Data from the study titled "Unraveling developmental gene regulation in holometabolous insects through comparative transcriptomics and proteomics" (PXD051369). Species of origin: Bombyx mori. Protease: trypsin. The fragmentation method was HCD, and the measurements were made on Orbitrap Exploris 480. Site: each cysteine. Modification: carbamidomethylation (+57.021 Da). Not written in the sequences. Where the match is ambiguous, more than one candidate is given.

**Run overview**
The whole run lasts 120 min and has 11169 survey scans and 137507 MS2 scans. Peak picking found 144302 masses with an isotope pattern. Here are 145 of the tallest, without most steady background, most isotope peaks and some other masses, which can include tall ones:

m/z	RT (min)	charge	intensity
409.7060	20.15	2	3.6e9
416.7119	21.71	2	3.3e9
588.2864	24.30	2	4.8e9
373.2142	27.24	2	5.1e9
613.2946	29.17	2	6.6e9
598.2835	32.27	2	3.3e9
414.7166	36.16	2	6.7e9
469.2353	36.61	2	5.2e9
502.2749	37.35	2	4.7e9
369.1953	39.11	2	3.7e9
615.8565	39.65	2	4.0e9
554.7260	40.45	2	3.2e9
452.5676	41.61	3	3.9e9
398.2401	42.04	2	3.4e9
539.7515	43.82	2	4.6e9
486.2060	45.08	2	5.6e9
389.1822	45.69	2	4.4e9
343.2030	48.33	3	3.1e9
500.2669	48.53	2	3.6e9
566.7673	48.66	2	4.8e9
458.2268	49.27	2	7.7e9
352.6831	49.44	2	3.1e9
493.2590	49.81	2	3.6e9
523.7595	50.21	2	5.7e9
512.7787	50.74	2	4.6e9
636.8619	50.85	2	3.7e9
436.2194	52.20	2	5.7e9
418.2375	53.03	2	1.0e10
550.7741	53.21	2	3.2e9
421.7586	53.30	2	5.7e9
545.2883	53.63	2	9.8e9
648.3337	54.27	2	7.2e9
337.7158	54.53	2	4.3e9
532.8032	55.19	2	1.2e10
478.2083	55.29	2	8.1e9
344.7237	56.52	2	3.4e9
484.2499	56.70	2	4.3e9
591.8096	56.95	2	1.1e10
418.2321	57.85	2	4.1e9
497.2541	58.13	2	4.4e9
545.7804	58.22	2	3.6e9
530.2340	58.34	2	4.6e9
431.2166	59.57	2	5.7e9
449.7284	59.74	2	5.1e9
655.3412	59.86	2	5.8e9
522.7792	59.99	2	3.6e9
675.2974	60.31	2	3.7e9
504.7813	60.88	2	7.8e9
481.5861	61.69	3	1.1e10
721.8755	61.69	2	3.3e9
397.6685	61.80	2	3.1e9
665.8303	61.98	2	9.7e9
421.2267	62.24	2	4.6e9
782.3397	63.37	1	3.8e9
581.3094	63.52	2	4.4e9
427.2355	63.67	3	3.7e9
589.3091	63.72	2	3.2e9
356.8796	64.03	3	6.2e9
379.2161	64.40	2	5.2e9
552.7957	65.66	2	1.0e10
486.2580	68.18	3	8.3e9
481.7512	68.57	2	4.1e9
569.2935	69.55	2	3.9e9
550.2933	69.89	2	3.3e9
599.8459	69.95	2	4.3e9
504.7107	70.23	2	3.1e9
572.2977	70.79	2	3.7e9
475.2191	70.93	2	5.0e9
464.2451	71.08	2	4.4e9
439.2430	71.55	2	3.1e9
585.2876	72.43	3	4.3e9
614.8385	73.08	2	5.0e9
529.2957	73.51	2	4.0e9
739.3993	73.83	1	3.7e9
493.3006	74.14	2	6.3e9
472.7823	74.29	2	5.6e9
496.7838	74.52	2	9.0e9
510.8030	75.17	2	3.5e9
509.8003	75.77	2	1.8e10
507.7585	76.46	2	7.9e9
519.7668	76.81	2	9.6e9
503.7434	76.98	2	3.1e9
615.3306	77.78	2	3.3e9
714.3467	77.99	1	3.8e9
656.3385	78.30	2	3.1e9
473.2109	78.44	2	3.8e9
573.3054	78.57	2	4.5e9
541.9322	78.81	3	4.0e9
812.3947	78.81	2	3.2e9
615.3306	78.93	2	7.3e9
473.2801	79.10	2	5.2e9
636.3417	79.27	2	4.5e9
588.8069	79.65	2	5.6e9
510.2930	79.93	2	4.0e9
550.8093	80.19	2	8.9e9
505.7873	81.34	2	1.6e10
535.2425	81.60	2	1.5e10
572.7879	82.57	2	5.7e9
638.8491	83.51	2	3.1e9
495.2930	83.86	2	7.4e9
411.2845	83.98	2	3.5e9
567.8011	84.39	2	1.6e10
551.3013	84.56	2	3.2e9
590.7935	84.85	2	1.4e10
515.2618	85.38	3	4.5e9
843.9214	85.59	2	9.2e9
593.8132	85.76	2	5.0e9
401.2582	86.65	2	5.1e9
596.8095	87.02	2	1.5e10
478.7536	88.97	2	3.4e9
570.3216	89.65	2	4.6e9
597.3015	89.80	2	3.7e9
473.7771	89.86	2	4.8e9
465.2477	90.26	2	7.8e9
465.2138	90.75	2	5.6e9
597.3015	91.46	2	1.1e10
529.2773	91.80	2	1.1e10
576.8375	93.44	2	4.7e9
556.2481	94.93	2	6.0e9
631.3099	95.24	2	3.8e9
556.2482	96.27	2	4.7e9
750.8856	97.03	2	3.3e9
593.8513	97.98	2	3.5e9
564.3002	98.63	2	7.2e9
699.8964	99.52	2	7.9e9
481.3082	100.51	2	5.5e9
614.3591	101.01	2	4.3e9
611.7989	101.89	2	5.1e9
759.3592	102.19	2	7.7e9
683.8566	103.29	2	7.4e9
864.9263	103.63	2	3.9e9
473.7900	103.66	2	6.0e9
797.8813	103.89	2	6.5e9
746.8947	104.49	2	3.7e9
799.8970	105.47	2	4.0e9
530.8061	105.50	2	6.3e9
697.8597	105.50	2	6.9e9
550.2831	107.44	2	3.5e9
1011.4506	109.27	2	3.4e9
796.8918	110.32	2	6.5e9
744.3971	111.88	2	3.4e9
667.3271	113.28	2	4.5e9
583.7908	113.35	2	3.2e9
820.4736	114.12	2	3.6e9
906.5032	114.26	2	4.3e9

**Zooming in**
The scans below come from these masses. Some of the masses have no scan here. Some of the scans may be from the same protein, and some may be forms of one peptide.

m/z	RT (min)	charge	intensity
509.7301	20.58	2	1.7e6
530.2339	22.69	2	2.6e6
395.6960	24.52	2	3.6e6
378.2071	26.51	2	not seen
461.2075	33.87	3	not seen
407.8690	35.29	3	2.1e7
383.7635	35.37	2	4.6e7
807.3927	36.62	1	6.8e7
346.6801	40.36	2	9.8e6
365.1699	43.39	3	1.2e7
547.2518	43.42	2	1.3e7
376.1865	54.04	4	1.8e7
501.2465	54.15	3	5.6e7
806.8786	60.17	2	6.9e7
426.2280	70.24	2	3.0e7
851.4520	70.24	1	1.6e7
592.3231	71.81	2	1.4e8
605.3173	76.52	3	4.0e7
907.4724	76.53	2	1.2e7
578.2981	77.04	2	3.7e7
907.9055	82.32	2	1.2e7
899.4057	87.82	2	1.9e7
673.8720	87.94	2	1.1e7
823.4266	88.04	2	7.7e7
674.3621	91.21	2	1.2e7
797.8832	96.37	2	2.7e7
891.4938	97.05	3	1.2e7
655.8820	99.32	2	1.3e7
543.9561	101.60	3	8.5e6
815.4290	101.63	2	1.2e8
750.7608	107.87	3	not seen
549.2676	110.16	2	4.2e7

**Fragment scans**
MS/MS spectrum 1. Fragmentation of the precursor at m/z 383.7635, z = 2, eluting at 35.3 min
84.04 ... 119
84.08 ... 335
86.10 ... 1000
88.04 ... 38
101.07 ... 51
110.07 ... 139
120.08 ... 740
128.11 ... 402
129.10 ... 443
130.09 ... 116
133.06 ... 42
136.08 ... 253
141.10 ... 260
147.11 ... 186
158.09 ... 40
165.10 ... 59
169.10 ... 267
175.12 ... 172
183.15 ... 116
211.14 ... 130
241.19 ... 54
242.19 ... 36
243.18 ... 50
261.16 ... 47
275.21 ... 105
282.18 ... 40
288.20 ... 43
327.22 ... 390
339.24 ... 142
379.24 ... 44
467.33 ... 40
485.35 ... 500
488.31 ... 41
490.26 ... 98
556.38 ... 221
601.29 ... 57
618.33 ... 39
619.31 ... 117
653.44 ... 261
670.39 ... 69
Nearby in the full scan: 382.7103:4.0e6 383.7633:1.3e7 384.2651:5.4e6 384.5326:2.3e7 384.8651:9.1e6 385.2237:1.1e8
Ranking:
  LPAPLKK [95%]
Identified fragments: {"imm. K-NH3": 84.08, "imm. L/I": 86.10, "y(1)-H2O": 129.10, "y(1)-NH3": 130.09, "int(PA-CO)": 141.10, "y(1)": 147.11, "int(PA)": 169.10, "a(2)": 183.15, "b(2)": 211.14, "int(LK)": 242.19, "y(4)++": 243.18, "y(2)": 275.21, "b(3)": 282.18, "y(6)++": 327.22, "int(PLK)": 339.24, "b(4)": 379.24, "y(4)-H2O": 467.33, "y(4)": 485.35, "y(5)": 556.38, "y(6)": 653.44}

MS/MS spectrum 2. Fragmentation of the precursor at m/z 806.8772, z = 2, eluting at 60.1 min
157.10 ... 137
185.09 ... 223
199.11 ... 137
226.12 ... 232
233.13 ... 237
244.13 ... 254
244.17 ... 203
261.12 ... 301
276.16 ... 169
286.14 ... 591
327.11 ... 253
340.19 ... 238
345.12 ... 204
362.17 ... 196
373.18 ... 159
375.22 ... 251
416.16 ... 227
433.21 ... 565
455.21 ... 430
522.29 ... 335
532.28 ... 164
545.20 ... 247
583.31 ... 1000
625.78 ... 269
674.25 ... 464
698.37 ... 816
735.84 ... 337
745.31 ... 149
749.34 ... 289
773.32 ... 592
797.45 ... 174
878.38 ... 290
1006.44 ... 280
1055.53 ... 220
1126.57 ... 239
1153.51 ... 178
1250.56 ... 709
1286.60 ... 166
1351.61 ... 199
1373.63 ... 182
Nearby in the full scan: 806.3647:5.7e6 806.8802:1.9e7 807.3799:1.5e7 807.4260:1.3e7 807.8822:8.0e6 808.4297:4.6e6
Ranking:
  AAPSCAEEVPLEDKP [99%]
Identified fragments: {"y(2)": 244.17, "int(PSC-H2O)": 327.11, "int(PLE)": 340.19, "int(PSC)": 345.12, "int(APSC)": 416.16, "int(EEVP)": 455.21, "int(PSCAE)": 545.20, "y(5)-H2O": 583.31, "int(PSCAEE)": 674.25, "y(6)": 698.37, "y(13)++": 735.84, "y(7)": 797.45, "y(9)": 1055.53, "y(10)": 1126.57, "y(11)": 1286.60, "y(12)": 1373.63}
Another precursor seems to contribute: YPTPFQEGTCANAR [z=2] - b(2) 261.12, b(3) 362.17, y(7) 749.34, y(8) 878.38, y(9) 1006.44, y(10) 1153.51, y(11) 1250.56, y(12) 1351.61

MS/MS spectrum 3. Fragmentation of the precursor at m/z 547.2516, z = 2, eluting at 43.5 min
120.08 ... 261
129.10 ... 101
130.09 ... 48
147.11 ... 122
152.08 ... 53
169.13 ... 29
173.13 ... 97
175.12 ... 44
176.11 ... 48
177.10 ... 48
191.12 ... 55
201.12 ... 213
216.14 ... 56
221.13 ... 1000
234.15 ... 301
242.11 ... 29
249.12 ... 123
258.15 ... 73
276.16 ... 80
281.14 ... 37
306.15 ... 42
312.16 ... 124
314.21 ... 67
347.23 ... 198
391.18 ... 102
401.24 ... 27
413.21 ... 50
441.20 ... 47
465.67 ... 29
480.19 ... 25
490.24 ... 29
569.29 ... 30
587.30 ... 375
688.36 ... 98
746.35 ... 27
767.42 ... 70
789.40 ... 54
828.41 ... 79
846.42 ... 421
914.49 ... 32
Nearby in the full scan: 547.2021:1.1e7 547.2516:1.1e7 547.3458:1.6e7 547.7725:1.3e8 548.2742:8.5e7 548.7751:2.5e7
Ranking:
  AFEAFDHEK [80%]
Identified fragments: {"imm. F": 120.08, "y(1)-H2O": 129.10, "y(1)-NH3": 130.09, "y(1)": 147.11, "a(2)": 191.12, "y(2)-H2O": 258.15, "y(2)": 276.16, "y(6)": 746.35}
Another precursor seems to contribute: TFGTTPVDEK [z=2] - b(2) 249.12, b(3) 306.15, y(3) 391.18, y(5) 587.30, y(6) 688.36, y(7) 789.40, y(8) 846.42

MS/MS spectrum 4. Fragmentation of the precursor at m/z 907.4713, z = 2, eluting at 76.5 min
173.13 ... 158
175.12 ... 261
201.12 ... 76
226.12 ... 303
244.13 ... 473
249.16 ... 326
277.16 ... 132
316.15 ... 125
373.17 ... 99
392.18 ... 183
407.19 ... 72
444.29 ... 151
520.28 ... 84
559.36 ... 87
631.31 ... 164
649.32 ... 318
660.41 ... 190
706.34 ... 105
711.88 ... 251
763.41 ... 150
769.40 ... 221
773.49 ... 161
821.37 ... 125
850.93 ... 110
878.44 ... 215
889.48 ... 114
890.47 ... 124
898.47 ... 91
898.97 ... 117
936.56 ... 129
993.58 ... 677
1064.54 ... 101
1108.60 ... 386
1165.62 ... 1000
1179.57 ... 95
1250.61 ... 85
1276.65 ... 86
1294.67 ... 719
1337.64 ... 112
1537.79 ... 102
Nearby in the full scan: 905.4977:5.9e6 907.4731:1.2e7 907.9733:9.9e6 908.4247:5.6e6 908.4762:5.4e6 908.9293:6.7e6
Ranking:
  LYDKEGN[Deamidated]GYITTAVLR [99%]
Identified fragments: {"y(1)": 175.12, "int(DK)": 244.13, "a(2)": 249.16, "b(2)": 277.16, "int(DKE)": 373.17, "b(3)": 392.18, "int(YDK)": 407.19, "b(4)": 520.28, "y(5)": 559.36, "b(5)-H2O": 631.31, "b(5)": 649.32, "y(6)": 660.41, "b(6)": 706.34, "y(13)++": 711.88, "y(14)++": 769.40, "y(7)": 773.49, "b(7)": 821.37, "y(15)++": 850.93, "p-H2O++": 898.47, "p-NH3++": 898.97, "y(8)": 936.56, "y(9)": 993.58, "y(10)": 1108.60, "y(11)": 1165.62, "y(12)-H2O": 1276.65, "y(12)": 1294.67, "y(14)": 1537.79}

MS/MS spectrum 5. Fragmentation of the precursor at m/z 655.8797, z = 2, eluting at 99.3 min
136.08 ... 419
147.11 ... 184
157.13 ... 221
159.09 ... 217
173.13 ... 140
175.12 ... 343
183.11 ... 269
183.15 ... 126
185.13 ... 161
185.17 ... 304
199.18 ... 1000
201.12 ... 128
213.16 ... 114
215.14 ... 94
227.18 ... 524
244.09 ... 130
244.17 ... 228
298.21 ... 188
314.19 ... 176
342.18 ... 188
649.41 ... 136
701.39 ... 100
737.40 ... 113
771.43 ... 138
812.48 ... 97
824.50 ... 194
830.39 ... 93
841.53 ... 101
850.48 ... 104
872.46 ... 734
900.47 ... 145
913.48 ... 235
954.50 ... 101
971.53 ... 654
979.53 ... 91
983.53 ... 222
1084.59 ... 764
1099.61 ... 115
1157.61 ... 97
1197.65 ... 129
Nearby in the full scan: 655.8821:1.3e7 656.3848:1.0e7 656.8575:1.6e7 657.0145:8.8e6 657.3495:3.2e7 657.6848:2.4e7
Ranking:
  ILTGNYFLLTR [99%]
Identified fragments: {"imm. Y": 136.08, "y(1)": 175.12, "a(2)": 199.18, "b(2)": 227.18, "y(5)": 649.41, "y(6)": 812.48, "y(8)": 983.53, "y(9)": 1084.59}

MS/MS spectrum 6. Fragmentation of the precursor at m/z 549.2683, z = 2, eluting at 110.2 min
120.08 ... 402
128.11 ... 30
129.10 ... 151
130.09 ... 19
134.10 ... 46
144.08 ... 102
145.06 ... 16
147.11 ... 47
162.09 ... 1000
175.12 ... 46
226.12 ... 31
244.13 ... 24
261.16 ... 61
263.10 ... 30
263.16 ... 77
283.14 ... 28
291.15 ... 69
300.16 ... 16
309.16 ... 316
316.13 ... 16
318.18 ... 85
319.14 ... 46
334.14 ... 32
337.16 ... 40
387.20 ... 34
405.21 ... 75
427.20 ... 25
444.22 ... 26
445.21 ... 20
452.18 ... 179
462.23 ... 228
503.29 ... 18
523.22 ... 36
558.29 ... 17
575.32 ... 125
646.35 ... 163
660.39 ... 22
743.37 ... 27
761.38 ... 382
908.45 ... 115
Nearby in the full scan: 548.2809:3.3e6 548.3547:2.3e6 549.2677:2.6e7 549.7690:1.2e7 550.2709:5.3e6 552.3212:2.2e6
Ranking:
  [Acetyl]-FFDALGSGNK [85%]
Identified fragments: {"imm. F": 120.08, "y(1)-H2O": 129.10, "y(1)-NH3": 130.09, "int(GS)": 145.06, "y(1)": 147.11, "a(1)": 162.09, "y(2)-NH3": 244.13, "y(2)": 261.16, "int(FD)": 263.10, "int(DAL)": 300.16, "a(2)": 309.16, "int(GSGN)": 316.13, "y(3)": 318.18, "b(2)-H2O": 319.14, "int(FDA)": 334.14, "b(2)": 337.16, "y(4)-H2O": 387.20, "y(4)": 405.21, "y(5)-H2O": 444.22, "y(5)-NH3": 445.21, "b(3)": 452.18, "y(5)": 462.23, "b(4)": 523.22, "y(6)-NH3": 558.29, "y(6)": 575.32, "y(7)": 646.35, "y(8)-H2O": 743.37, "y(8)": 761.38, "y(9)": 908.45}

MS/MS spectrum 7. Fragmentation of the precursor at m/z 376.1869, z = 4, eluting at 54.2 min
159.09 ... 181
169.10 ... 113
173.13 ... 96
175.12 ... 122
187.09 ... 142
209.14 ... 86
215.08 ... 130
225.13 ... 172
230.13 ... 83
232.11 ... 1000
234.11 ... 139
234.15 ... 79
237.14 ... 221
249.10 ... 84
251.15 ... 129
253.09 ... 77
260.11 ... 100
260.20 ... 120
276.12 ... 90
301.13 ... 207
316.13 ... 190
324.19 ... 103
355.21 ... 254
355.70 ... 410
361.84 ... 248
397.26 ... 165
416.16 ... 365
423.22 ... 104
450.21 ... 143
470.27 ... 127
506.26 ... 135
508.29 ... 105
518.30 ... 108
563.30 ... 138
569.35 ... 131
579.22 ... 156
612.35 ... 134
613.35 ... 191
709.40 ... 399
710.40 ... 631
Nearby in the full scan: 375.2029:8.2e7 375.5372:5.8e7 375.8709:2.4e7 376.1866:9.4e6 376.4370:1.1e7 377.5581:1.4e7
Ranking:
  YHDYPAWVHVSK [99%]
Identified fragments: {"imm. W": 159.09, "y(2)": 234.15, "b(2)": 301.13, "b(3)": 416.16, "y(4)": 470.27, "y(5)": 569.35, "b(4)": 579.22}

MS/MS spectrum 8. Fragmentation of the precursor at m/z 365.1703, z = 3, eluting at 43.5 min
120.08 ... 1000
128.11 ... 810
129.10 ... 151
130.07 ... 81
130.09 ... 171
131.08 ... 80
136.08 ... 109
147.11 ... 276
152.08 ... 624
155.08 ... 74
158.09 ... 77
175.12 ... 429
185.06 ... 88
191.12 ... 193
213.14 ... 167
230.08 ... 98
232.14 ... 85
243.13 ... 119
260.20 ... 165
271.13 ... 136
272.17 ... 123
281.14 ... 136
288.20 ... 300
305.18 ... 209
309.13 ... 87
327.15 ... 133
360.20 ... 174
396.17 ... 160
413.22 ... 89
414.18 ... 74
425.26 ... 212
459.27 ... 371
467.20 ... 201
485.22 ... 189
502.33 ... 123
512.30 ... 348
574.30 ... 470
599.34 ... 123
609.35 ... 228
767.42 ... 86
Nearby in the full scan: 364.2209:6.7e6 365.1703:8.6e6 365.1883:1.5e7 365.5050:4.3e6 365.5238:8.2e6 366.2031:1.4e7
Ranking:
  AFEAFDHEK [85%]
Identified fragments: {"imm. F": 120.08, "y(1)-H2O": 129.10, "y(2)-NH3++": 130.07, "y(1)-NH3": 130.09, "y(1)": 147.11, "a(2)": 191.12, "y(3)": 413.22}

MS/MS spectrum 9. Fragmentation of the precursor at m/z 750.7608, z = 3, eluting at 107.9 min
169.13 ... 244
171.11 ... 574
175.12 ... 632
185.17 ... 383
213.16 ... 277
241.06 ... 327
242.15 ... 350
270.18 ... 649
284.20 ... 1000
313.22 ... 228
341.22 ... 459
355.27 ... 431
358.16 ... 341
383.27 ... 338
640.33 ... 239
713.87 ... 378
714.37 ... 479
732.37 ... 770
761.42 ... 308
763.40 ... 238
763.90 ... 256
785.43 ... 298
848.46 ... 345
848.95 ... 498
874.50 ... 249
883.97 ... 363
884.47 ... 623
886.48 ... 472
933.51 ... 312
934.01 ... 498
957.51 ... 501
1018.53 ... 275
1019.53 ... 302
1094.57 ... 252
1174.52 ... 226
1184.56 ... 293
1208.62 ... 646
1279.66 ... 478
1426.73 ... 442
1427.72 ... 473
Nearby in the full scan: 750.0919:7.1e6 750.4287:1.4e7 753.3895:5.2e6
Ranking:
  LGLVVAGLVFAGGHATGASLNPAR selected as M+2 [99%]
Identified fragments: {"b(2)": 171.11, "y(1)": 175.12, "int(LV-CO)": 185.17, "int(LV)": 213.16, "int(AGL)": 242.15, "int(GLV)": 270.18, "b(3)": 284.20, "int(VAGL)": 341.22, "a(4)": 355.27, "b(4)": 383.27, "y(14)++": 640.33, "y(15)++": 713.87, "y(15)++ M+1": 714.37, "y(16)++": 763.40, "y(16)++ M+1": 763.90, "y(8)": 785.43, "y(18)++": 848.46, "y(18)++ M+1": 848.95, "y(19)++": 883.97, "y(19)++ M+1": 884.47, "y(9)": 886.48, "y(20)++": 933.51, "y(20)++ M+1": 934.01, "y(10)": 957.51, "y(11)": 1094.57, "y(13)": 1208.62, "y(14)": 1279.66, "y(15)": 1426.73, "y(15) M+1": 1427.72}

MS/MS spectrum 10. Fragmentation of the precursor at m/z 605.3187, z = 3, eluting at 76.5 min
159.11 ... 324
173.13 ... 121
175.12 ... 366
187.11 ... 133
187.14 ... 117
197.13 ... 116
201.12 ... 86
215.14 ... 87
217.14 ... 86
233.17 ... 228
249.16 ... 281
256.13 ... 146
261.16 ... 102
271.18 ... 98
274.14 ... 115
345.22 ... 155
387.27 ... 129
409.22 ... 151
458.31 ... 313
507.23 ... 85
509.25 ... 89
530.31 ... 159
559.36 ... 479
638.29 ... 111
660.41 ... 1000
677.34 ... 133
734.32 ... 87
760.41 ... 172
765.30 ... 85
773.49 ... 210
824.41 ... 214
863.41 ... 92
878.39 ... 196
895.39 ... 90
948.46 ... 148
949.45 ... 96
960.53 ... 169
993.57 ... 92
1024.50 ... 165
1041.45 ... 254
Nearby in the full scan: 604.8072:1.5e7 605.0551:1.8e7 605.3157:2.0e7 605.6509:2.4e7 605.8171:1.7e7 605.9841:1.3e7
Same neutral mass as scan 4, at another charge and at about the same time. Shared peaks include that scan's y(1), y(5), y(6), y(7) and y(9).
Ranking:
  LYDKEGN[Deamidated]GYITTAVLR [85%]
Identified fragments: {"y(1)": 175.12, "int(IT-CO)": 187.14, "int(IT-H2O)": 197.13, "int(IT)": 215.14, "a(2)": 249.16, "int(TTA-H2O)": 256.13, "y(2)-NH3": 271.18, "int(TTA)": 274.14, "y(3)": 387.27, "y(4)": 458.31, "y(5)": 559.36, "y(6)": 660.41, "y(7)": 773.49, "b(8)": 878.39, "y(9)": 993.57, "b(9)": 1041.45}

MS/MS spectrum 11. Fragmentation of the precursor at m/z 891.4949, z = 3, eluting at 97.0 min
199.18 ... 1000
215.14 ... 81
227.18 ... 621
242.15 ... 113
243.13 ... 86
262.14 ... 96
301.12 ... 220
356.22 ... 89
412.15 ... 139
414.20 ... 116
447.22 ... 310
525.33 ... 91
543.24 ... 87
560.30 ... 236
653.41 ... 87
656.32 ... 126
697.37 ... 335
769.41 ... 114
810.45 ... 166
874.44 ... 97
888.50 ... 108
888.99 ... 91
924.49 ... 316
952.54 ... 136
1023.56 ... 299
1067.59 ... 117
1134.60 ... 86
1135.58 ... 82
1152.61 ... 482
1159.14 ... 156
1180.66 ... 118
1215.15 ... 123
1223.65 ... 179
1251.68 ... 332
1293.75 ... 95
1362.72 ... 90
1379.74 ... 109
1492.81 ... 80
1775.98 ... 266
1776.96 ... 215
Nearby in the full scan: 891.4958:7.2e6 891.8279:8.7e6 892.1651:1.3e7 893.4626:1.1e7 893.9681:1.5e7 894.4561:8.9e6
Ranking: unknown

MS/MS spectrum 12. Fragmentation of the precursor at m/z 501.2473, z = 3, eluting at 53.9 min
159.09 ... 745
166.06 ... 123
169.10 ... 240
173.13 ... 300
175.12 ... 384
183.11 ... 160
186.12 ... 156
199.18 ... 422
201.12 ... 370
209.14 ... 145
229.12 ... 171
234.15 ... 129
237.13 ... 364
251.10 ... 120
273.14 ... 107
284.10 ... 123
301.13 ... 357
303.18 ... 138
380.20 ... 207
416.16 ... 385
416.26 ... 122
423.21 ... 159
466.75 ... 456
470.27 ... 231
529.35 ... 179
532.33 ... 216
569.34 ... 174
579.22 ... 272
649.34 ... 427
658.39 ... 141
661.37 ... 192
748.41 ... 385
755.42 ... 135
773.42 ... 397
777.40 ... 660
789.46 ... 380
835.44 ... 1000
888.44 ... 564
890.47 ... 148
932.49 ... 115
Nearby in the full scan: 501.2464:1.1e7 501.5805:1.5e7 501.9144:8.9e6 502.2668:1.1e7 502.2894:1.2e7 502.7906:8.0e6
Same neutral mass as scan 7, at another charge and at about the same time. Shared peaks include scan 7's b(2), b(3), b(4), y(2), y(4) and y(5).
Ranking:
  YHDYPAWVHVSK [99%]
Identified fragments: {"imm. W": 159.09, "y(2)": 234.15, "a(2)": 273.14, "b(2)": 301.13, "b(3)": 416.16, "int(WVH)": 423.21, "y(4)": 470.27, "y(5)": 569.34, "b(4)": 579.22, "y(6)": 755.42}
Another precursor seems to contribute: IDDELIQR [z=2] - y(1) 175.12, b(2) 229.12, y(2) 303.18, y(4) 529.35, y(5) 658.39, y(6) 773.42, y(7) 888.44

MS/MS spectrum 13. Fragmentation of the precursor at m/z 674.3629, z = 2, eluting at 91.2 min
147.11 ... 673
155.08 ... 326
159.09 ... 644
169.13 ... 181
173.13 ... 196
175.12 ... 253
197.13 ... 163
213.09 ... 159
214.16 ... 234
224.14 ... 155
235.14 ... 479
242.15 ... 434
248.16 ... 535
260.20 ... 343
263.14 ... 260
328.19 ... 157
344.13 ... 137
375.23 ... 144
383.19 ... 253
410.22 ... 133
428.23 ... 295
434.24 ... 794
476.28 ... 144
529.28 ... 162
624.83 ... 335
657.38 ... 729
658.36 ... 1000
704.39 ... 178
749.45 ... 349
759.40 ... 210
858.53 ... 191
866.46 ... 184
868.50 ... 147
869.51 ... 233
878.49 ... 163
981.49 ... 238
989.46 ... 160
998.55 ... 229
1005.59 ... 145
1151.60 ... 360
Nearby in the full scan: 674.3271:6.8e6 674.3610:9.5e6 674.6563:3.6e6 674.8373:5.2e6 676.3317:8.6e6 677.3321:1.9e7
Ranking:
  VPGLDYNITDLK [99%]
Identified fragments: {"y(1)": 147.11, "a(2)": 169.13, "b(2)": 197.13, "y(2)": 260.20, "y(3)": 375.23, "int(PGLD)": 383.19, "y(4)": 476.28, "y(11)++": 624.83, "y(7)": 866.46, "y(8)": 981.49, "y(10)": 1151.60}

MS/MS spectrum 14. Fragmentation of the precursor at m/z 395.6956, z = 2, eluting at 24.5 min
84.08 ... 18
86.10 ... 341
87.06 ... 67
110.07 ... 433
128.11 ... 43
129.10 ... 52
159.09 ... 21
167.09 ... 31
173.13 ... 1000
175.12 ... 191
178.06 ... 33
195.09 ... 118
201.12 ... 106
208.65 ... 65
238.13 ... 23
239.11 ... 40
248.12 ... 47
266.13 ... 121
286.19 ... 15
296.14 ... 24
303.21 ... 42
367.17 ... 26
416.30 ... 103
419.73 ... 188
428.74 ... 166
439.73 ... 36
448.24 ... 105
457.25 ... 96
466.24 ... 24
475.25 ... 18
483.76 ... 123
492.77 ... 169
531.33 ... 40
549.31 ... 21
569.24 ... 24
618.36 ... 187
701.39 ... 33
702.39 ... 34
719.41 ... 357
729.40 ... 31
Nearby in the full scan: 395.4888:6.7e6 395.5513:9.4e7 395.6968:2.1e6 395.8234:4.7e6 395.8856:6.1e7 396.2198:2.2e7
Ranking: unassigned
Seems to contain ions of: SLAGHTSDLKR [z=3] - y(1) 175.12, b(2) 201.12, y(2) 303.21, y(3) 416.30, b(5) 466.24, y(4) 531.33, y(5) 618.36, y(6) 719.41

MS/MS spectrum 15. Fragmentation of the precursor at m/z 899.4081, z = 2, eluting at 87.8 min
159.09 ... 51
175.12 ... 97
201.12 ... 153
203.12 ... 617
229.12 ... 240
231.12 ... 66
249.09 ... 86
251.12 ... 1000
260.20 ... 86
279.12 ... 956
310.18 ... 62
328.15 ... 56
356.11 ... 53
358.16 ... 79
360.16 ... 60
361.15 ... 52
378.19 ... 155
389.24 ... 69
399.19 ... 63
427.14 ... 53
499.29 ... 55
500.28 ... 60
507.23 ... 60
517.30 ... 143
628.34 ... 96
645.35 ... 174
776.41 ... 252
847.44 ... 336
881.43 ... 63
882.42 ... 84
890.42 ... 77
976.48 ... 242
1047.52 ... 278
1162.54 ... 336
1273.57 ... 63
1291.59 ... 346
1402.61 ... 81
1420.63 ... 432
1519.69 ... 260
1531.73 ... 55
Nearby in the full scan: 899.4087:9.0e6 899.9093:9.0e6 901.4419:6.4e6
Ranking:
  FMVEEDAEAMQQELK [99%]
Identified fragments: {"int(VE-CO)": 201.12, "int(VE)": 229.12, "int(MV)": 231.12, "a(2)": 251.12, "y(2)": 260.20, "b(2)": 279.12, "int(VEE)": 358.16, "int(MVE)": 360.16, "b(3)": 378.19, "y(3)": 389.24, "y(4)-H2O": 499.29, "y(4)-NH3": 500.28, "b(4)": 507.23, "y(4)": 517.30, "y(5)": 645.35, "y(6)": 776.41, "y(7)": 847.44, "y(8)": 976.48, "y(9)": 1047.52, "y(10)": 1162.54, "y(11)-H2O": 1273.57, "y(11)": 1291.59, "y(12)-H2O": 1402.61, "y(12)": 1420.63, "y(13)": 1519.69}

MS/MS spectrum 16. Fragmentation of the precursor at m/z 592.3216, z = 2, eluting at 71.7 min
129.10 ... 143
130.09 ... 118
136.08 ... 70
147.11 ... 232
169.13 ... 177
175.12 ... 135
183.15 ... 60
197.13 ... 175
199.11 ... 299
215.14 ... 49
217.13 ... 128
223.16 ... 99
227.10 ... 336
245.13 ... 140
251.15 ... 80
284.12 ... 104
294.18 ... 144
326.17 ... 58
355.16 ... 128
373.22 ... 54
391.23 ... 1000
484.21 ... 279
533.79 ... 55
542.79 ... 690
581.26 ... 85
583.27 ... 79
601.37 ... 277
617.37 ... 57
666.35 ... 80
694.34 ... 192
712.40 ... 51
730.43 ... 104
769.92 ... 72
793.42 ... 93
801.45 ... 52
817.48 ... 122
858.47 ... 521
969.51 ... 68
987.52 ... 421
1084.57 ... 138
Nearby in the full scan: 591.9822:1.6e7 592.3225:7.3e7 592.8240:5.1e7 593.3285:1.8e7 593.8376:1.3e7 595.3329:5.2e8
Ranking:
  VPEGAEPIPFK [99%]
Identified fragments: {"y(1)-H2O": 129.10, "y(1)-NH3": 130.09, "y(1)": 147.11, "a(2)": 169.13, "b(2)": 197.13, "int(PE-CO)": 199.11, "int(PF-CO)": 217.13, "int(PE)": 227.10, "int(PF)": 245.13, "int(PEG)": 284.12, "y(2)": 294.18, "b(3)": 326.17, "int(PEGA)": 355.16, "y(3)-H2O": 373.22, "y(3)": 391.23, "int(PEGAE)": 484.21, "y(10)-H2O++": 533.79, "y(10)++": 542.79, "int(PEGAEP)": 581.26, "b(6)": 583.27, "y(5)": 601.37, "y(6)-H2O": 712.40, "b(8)": 793.42, "y(7)": 801.45, "y(8)": 858.47, "y(9)-H2O": 969.51, "y(9)": 987.52, "y(10)": 1084.57}

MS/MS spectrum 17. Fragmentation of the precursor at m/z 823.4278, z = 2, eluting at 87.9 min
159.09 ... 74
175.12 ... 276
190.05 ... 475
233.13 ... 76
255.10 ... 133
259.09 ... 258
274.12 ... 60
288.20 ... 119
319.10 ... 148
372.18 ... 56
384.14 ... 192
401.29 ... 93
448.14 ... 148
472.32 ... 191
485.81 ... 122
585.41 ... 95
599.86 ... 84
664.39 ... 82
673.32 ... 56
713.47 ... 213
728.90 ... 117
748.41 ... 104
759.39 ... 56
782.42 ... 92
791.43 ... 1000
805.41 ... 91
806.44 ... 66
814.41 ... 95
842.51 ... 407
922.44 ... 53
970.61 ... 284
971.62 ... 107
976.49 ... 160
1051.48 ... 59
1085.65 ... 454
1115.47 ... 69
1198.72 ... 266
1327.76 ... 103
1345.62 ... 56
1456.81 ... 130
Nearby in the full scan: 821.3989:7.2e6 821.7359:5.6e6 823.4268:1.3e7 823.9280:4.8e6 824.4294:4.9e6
Ranking:
  [Acetyl]-M[Oxidation]EELDKEQIAILR [99%]
Identified fragments: {"y(1)": 175.12, "b(1)": 190.05, "b(2)-CH4SO": 255.10, "int(EE)": 259.09, "y(2)": 288.20, "b(2)": 319.10, "int(EEL)": 372.18, "b(3)-CH4SO": 384.14, "y(3)": 401.29, "b(3)": 448.14, "y(4)": 472.32, "y(8)++": 485.81, "y(5)": 585.41, "y(10)++": 599.86, "y(11)++": 664.39, "y(6)": 713.47, "y(12)++": 728.90, "p-CH4SO++": 791.43, "y(7)": 842.51, "y(8)": 970.61, "y(10)": 1198.72, "y(11)": 1327.76, "y(12)": 1456.81}

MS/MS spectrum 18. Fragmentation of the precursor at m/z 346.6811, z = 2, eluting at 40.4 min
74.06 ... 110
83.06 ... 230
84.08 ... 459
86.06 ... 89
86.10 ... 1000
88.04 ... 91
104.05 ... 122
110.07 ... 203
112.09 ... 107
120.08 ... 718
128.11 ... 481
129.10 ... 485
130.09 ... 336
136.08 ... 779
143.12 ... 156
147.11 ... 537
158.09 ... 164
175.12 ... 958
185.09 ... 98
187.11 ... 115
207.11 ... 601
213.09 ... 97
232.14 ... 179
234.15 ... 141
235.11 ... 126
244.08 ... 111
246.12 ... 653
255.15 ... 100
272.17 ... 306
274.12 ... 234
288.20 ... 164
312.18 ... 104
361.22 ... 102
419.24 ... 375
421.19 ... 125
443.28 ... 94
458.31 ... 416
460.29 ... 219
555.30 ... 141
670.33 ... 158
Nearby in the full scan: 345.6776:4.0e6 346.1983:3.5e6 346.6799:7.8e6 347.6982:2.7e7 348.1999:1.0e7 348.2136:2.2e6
Ranking: not identified

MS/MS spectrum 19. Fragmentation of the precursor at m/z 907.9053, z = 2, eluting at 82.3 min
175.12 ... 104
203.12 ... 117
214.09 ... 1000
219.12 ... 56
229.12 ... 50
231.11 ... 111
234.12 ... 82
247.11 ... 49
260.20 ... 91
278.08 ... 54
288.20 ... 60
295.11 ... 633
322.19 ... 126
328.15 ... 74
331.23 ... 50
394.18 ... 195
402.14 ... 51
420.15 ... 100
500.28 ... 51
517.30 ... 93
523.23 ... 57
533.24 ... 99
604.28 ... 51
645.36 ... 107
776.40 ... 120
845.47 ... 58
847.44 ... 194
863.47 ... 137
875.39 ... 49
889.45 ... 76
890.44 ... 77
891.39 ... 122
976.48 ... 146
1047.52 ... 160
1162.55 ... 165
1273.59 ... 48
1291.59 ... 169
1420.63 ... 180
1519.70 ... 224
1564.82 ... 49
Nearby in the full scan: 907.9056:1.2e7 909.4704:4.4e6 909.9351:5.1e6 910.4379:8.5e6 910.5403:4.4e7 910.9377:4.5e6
Ranking:
  FM[Oxidation]VEEDAEAMQQELK selected as M+1 [99%]
Identified fragments: {"int(M[Oxidation]V-CO)": 219.12, "int(VE)": 229.12, "b(2)-CH4SO": 231.11, "int(M[Oxidation]V)": 247.11, "y(2)": 260.20, "b(2)": 295.11, "b(3)": 394.18, "y(4)-NH3": 500.28, "y(4)": 517.30, "b(4)": 523.23, "y(5)": 645.36, "y(6)": 776.40, "y(7)": 847.44, "y(8)": 976.48, "y(9)": 1047.52, "y(10)": 1162.55, "y(11)-H2O": 1273.59, "y(11)": 1291.59, "y(12)": 1420.63, "y(13)": 1519.70}

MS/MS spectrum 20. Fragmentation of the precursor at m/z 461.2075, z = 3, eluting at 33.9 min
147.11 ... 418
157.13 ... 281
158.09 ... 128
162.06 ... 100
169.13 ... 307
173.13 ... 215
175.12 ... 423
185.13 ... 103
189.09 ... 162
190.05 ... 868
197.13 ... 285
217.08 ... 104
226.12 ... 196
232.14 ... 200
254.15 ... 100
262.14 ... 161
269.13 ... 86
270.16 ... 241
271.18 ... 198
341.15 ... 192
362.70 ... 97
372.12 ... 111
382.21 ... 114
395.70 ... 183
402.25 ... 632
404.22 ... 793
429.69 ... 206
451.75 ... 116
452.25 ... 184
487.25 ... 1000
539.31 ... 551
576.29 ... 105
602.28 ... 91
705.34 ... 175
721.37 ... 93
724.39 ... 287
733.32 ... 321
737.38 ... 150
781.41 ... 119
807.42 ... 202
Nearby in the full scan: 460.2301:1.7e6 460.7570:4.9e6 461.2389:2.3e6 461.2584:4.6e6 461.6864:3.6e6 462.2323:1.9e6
Ranking: unidentified

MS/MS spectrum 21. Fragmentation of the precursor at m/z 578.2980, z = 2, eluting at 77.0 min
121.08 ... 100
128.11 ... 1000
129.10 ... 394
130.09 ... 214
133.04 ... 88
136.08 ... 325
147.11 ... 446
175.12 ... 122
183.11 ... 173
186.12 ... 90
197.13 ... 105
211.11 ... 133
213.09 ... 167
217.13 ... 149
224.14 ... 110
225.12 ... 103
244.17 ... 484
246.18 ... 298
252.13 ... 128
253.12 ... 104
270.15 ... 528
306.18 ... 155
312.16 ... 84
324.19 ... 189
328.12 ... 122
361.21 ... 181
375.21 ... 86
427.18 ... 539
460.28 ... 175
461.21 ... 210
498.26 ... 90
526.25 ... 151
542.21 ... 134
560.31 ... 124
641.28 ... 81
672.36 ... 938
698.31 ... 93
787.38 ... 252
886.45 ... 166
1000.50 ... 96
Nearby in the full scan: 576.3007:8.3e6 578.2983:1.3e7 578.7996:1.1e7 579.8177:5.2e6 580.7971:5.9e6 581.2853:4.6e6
Ranking: no peptide assigned

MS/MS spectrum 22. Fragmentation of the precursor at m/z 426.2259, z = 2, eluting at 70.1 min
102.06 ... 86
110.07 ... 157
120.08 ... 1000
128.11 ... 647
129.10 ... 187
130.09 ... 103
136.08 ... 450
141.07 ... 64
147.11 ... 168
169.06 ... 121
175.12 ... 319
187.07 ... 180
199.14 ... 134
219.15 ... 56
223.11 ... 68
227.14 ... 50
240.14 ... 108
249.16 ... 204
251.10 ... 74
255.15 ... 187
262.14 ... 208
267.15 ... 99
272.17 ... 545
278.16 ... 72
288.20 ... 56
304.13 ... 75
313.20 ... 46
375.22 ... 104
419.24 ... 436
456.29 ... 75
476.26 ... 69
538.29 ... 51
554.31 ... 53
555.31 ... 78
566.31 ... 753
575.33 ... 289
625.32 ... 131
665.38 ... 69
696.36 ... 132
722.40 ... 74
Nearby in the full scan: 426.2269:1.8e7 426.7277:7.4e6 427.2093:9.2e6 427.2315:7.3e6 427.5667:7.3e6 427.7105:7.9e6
Ranking:
  EGVFFPR [99%]
Identified fragments: {"a(1)": 102.06, "imm. F": 120.08, "b(2)-H2O": 169.06, "y(1)": 175.12, "b(2)": 187.07, "y(2)-NH3": 255.15, "y(2)": 272.17, "y(3)": 419.24, "y(4)": 566.31, "y(5)": 665.38, "y(6)": 722.40}

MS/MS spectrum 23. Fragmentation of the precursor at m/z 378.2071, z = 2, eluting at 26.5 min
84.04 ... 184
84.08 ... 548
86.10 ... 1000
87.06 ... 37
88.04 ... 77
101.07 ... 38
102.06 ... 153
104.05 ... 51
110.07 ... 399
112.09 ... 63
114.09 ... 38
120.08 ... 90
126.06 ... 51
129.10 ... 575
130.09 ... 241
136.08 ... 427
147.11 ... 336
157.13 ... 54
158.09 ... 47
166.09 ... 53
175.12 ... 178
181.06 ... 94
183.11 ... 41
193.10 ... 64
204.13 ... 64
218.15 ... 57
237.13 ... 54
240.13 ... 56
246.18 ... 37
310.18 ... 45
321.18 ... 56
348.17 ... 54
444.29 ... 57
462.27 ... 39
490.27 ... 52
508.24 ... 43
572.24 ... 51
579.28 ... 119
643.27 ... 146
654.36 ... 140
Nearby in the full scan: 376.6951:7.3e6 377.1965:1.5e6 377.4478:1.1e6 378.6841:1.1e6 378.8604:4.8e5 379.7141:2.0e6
Ranking: unknown

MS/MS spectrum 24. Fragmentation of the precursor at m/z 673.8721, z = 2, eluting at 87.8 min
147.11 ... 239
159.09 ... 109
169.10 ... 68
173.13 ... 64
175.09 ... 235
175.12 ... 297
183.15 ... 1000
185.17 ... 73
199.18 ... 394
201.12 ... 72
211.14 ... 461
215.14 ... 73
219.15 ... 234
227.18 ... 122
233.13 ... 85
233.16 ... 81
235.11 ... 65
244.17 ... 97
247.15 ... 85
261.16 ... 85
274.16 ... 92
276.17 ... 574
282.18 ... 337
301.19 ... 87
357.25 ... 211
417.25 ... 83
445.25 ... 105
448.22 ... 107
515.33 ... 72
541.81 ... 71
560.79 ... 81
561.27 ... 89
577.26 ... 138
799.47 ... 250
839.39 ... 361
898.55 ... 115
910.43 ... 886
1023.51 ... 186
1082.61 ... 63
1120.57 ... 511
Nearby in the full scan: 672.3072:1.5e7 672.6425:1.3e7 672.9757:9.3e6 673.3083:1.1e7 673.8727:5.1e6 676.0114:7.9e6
Ranking:
  IIPIAYVEGDTR [99%]
Identified fragments: {"y(1)": 175.12, "int(IP-CO)": 183.15, "a(2)": 199.18, "int(IP)": 211.14, "b(2)": 227.18, "int(AY)": 235.11, "y(2)": 276.17, "int(PIA)": 282.18, "int(PIAY)": 445.25, "y(4)": 448.22, "y(10)++": 560.79, "y(5)": 577.26, "y(7)": 839.39, "y(8)": 910.43, "y(9)": 1023.51, "y(10)": 1120.57}

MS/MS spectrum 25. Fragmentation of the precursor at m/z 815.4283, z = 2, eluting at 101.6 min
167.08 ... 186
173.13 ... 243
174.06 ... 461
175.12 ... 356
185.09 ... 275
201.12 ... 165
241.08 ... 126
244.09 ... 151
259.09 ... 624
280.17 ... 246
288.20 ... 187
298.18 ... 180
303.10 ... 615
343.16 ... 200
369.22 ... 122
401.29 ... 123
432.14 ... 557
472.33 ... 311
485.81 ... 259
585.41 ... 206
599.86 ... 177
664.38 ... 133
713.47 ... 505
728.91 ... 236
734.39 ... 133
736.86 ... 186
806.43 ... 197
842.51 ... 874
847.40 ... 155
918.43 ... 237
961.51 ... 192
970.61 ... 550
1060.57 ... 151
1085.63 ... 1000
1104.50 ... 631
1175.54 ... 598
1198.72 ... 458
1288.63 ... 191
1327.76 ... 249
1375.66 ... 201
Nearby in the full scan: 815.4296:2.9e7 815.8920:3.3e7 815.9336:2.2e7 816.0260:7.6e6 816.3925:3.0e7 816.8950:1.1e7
Against scan 17, this peptide measures about 16.00 Da lighter. The peaks in common include that scan's y(7), y(8), y(8)++, y(10), y(10)++, y(11), y(11)++ and y(12)++. Moved by the same mass: scan 17's b(1) to 174.06, b(2) to 303.10, b(3) to 432.14.
Ranking:
  [Acetyl]-MEELDKEQIAILR [99%]
Identified fragments: {"b(1)": 174.06, "y(1)": 175.12, "int(EE-H2O)": 241.08, "int(EE)": 259.09, "y(2)": 288.20, "b(2)": 303.10, "y(3)": 401.29, "b(3)": 432.14, "y(4)": 472.33, "y(8)++": 485.81, "y(5)": 585.41, "y(10)++": 599.86, "y(11)++": 664.38, "y(6)": 713.47, "y(12)++": 728.91, "p-H2O++": 806.43, "y(7)": 842.51, "y(8)": 970.61, "y(9)": 1085.63, "y(10)": 1198.72, "y(11)": 1327.76}

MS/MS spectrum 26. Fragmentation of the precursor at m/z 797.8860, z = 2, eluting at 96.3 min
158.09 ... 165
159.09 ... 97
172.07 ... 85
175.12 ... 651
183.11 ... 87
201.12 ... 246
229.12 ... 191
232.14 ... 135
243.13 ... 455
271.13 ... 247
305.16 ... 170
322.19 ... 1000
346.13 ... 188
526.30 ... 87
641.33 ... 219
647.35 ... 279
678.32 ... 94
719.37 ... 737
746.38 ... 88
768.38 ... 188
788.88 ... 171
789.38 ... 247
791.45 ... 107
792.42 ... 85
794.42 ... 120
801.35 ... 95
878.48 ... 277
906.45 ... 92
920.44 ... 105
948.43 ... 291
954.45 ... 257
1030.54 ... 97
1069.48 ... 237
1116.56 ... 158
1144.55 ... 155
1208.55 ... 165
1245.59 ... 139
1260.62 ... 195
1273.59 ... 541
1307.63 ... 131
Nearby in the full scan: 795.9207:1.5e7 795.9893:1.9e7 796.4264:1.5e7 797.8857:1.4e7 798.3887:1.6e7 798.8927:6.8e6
Ranking: unidentified

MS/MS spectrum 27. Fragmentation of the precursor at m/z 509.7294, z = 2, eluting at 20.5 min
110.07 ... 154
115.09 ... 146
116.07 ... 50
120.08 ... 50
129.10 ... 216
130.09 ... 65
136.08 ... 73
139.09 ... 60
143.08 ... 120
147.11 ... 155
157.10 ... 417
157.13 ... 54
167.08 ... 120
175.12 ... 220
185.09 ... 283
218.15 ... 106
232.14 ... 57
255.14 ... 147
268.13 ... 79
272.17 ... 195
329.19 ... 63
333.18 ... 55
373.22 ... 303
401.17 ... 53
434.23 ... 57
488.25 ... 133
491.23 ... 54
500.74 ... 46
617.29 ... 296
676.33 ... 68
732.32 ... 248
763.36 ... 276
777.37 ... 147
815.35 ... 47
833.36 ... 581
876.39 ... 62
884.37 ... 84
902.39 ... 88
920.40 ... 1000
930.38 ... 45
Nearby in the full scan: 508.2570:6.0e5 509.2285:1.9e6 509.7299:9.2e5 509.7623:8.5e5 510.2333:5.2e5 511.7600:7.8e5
Ranking:
  PSTDEDTPR selected as M+1 [99%]
Identified fragments: {"a(2)": 157.10, "b(2)-H2O": 167.08, "y(1)": 175.12, "b(2)": 185.09, "y(2)-NH3": 255.14, "b(3)-H2O": 268.13, "y(2)": 272.17, "y(3)": 373.22, "b(4)": 401.17, "y(4)": 488.25, "y(5)": 617.29, "y(6)": 732.32, "y(7)-H2O": 815.35, "y(7)": 833.36, "y(8)-H2O": 902.39, "y(8)": 920.40}

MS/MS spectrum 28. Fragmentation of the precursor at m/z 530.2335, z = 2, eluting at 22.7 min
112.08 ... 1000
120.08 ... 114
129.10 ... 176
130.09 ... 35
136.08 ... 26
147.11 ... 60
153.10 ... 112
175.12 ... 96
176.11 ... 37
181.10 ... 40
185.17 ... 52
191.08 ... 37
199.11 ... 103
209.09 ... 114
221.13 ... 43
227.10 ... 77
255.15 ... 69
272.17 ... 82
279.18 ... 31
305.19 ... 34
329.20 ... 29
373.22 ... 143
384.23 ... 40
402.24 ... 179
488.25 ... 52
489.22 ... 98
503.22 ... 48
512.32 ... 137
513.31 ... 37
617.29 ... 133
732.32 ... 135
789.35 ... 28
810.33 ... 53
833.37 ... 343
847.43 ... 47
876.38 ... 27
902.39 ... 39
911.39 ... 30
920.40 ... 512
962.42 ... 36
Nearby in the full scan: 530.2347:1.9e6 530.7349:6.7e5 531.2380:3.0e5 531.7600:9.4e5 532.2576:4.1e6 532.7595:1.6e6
Ranking:
  [Acetyl]-PSTDEDTPR [99%]
Identified fragments: {"a(1)": 112.08, "y(1)": 175.12, "a(2)": 199.11, "b(2)-H2O": 209.09, "b(2)": 227.10, "y(2)-NH3": 255.15, "y(2)": 272.17, "y(3)": 373.22, "y(4)": 488.25, "y(5)": 617.29, "y(6)": 732.32, "y(7)": 833.37, "y(8)-H2O": 902.39, "y(8)": 920.40}

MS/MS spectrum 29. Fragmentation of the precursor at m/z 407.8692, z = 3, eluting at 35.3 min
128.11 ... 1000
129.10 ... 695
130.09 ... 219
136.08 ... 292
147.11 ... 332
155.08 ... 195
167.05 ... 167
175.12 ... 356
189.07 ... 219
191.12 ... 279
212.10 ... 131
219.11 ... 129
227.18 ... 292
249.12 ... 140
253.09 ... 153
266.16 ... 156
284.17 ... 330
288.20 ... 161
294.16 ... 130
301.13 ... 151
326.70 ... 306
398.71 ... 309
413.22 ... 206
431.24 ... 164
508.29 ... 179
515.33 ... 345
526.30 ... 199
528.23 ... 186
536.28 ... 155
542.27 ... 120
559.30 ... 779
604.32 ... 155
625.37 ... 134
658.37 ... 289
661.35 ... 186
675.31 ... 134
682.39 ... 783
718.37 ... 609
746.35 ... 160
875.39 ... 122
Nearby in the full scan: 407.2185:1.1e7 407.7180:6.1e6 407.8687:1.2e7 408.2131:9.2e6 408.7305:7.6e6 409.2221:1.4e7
Ranking:
  KAFEAFDHEK [90%]
Identified fragments: {"y(1)-H2O": 129.10, "y(1)-NH3": 130.09, "y(1)": 147.11, "y(3)": 413.22, "y(4)": 528.23, "y(5)": 675.31, "y(6)": 746.35, "y(7)": 875.39}

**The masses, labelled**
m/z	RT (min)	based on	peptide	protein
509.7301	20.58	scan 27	PSTDEDTPR selected as M+1	Uncharacterized protein (A0A8R2LX12)
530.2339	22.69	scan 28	[Acetyl]-PSTDEDTPR	Uncharacterized protein (A0A8R2LX12)
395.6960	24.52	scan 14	unlabelled	-
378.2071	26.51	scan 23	unlabelled	-
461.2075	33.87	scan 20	unlabelled	-
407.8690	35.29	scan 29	KAFEAFDHEK	Troponin C type IIIa-like protein (Q09IV5)
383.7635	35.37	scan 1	LPAPLKK	Gelsolin-like domain-containing protein (A0A8R1WEF7)
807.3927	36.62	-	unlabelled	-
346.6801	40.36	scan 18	unlabelled	-
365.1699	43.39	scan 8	AFEAFDHEK	Troponin C type IIIa-like protein (Q09IV5)
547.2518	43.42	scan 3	AFEAFDHEK (uncertain)	Troponin C type IIIa-like protein (Q09IV5), if the peptide is right
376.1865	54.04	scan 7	YHDYPAWVHVSK	Gelsolin-like domain-containing protein (A0A8R1WEF7)
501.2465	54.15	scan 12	YHDYPAWVHVSK	Gelsolin-like domain-containing protein (A0A8R1WEF7)
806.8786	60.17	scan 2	AAPSCAEEVPLEDKP	Uncharacterized protein (A0A8R2LX12)
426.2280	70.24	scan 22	EGVFFPR	Motile sperm domain-containing protein 2 (A0A8R2DL51)
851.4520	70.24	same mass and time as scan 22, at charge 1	EGVFFPR	Motile sperm domain-containing protein 2 (A0A8R2DL51)
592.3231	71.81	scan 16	VPEGAEPIPFK	Gelsolin-like domain-containing protein (A0A8R1WEF7)
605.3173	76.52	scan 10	LYDKEGN[Deamidated]GYITTAVLR	Troponin C type IIIa-like protein (Q09IV5)
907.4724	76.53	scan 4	LYDKEGN[Deamidated]GYITTAVLR	Troponin C type IIIa-like protein (Q09IV5)
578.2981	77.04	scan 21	unlabelled	-
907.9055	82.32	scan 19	FM[Oxidation]VEEDAEAMQQELK selected as M+1	Troponin C type IIIa-like protein (Q09IV5)
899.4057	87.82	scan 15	FMVEEDAEAMQQELK	Troponin C type IIIa-like protein (Q09IV5)
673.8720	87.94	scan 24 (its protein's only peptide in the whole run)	IIPIAYVEGDTR	5'-nucleotidase domain-containing protein 3 (A0A8R2QRI5) (rests on one peptide)
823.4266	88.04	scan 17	[Acetyl]-M[Oxidation]EELDKEQIAILR	Troponin C type IIIa-like protein (Q09IV5)
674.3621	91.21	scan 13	VPGLDYNITDLK	DUF4592 domain-containing protein (A0A8R2AGC6)
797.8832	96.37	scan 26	unlabelled	-
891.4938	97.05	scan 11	unlabelled	-
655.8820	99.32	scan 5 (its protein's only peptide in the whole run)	ILTGNYFLLTR	GatA (rests on one peptide)
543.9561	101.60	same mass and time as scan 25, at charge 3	[Acetyl]-MEELDKEQIAILR	Troponin C type IIIa-like protein (Q09IV5)
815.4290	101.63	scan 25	[Acetyl]-MEELDKEQIAILR	Troponin C type IIIa-like protein (Q09IV5)
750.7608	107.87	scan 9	LGLVVAGLVFAGGHATGASLNPAR selected as M+2	Uncharacterized protein (A0A8R2LX12)
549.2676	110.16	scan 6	[Acetyl]-FFDALGSGNK	Gelsolin-like domain-containing protein (A0A8R1WEF7)

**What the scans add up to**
- Scans 1, 6, 7, 12 and 16: 4 peptides of Gelsolin-like domain-containing protein (A0A8R1WEF7). These scans cover residues 222-231, 271-277 and 322-344 of its 351 residues.
- Scans 2, 9, 27 and 28: 3 peptides of Uncharacterized protein (A0A8R2LX12). These scans cover residues 2-10, 177-200 and 245-259 of its 259 residues.
- Scans 4, 8, 10, 15, 17, 19, 25 and 29: 5 peptides of Troponin C type IIIa-like protein (778498, Q09IV5). These scans cover residues 1-23, 75-89 and 94-109 of its 153 residues. Scan 3 may belong here too.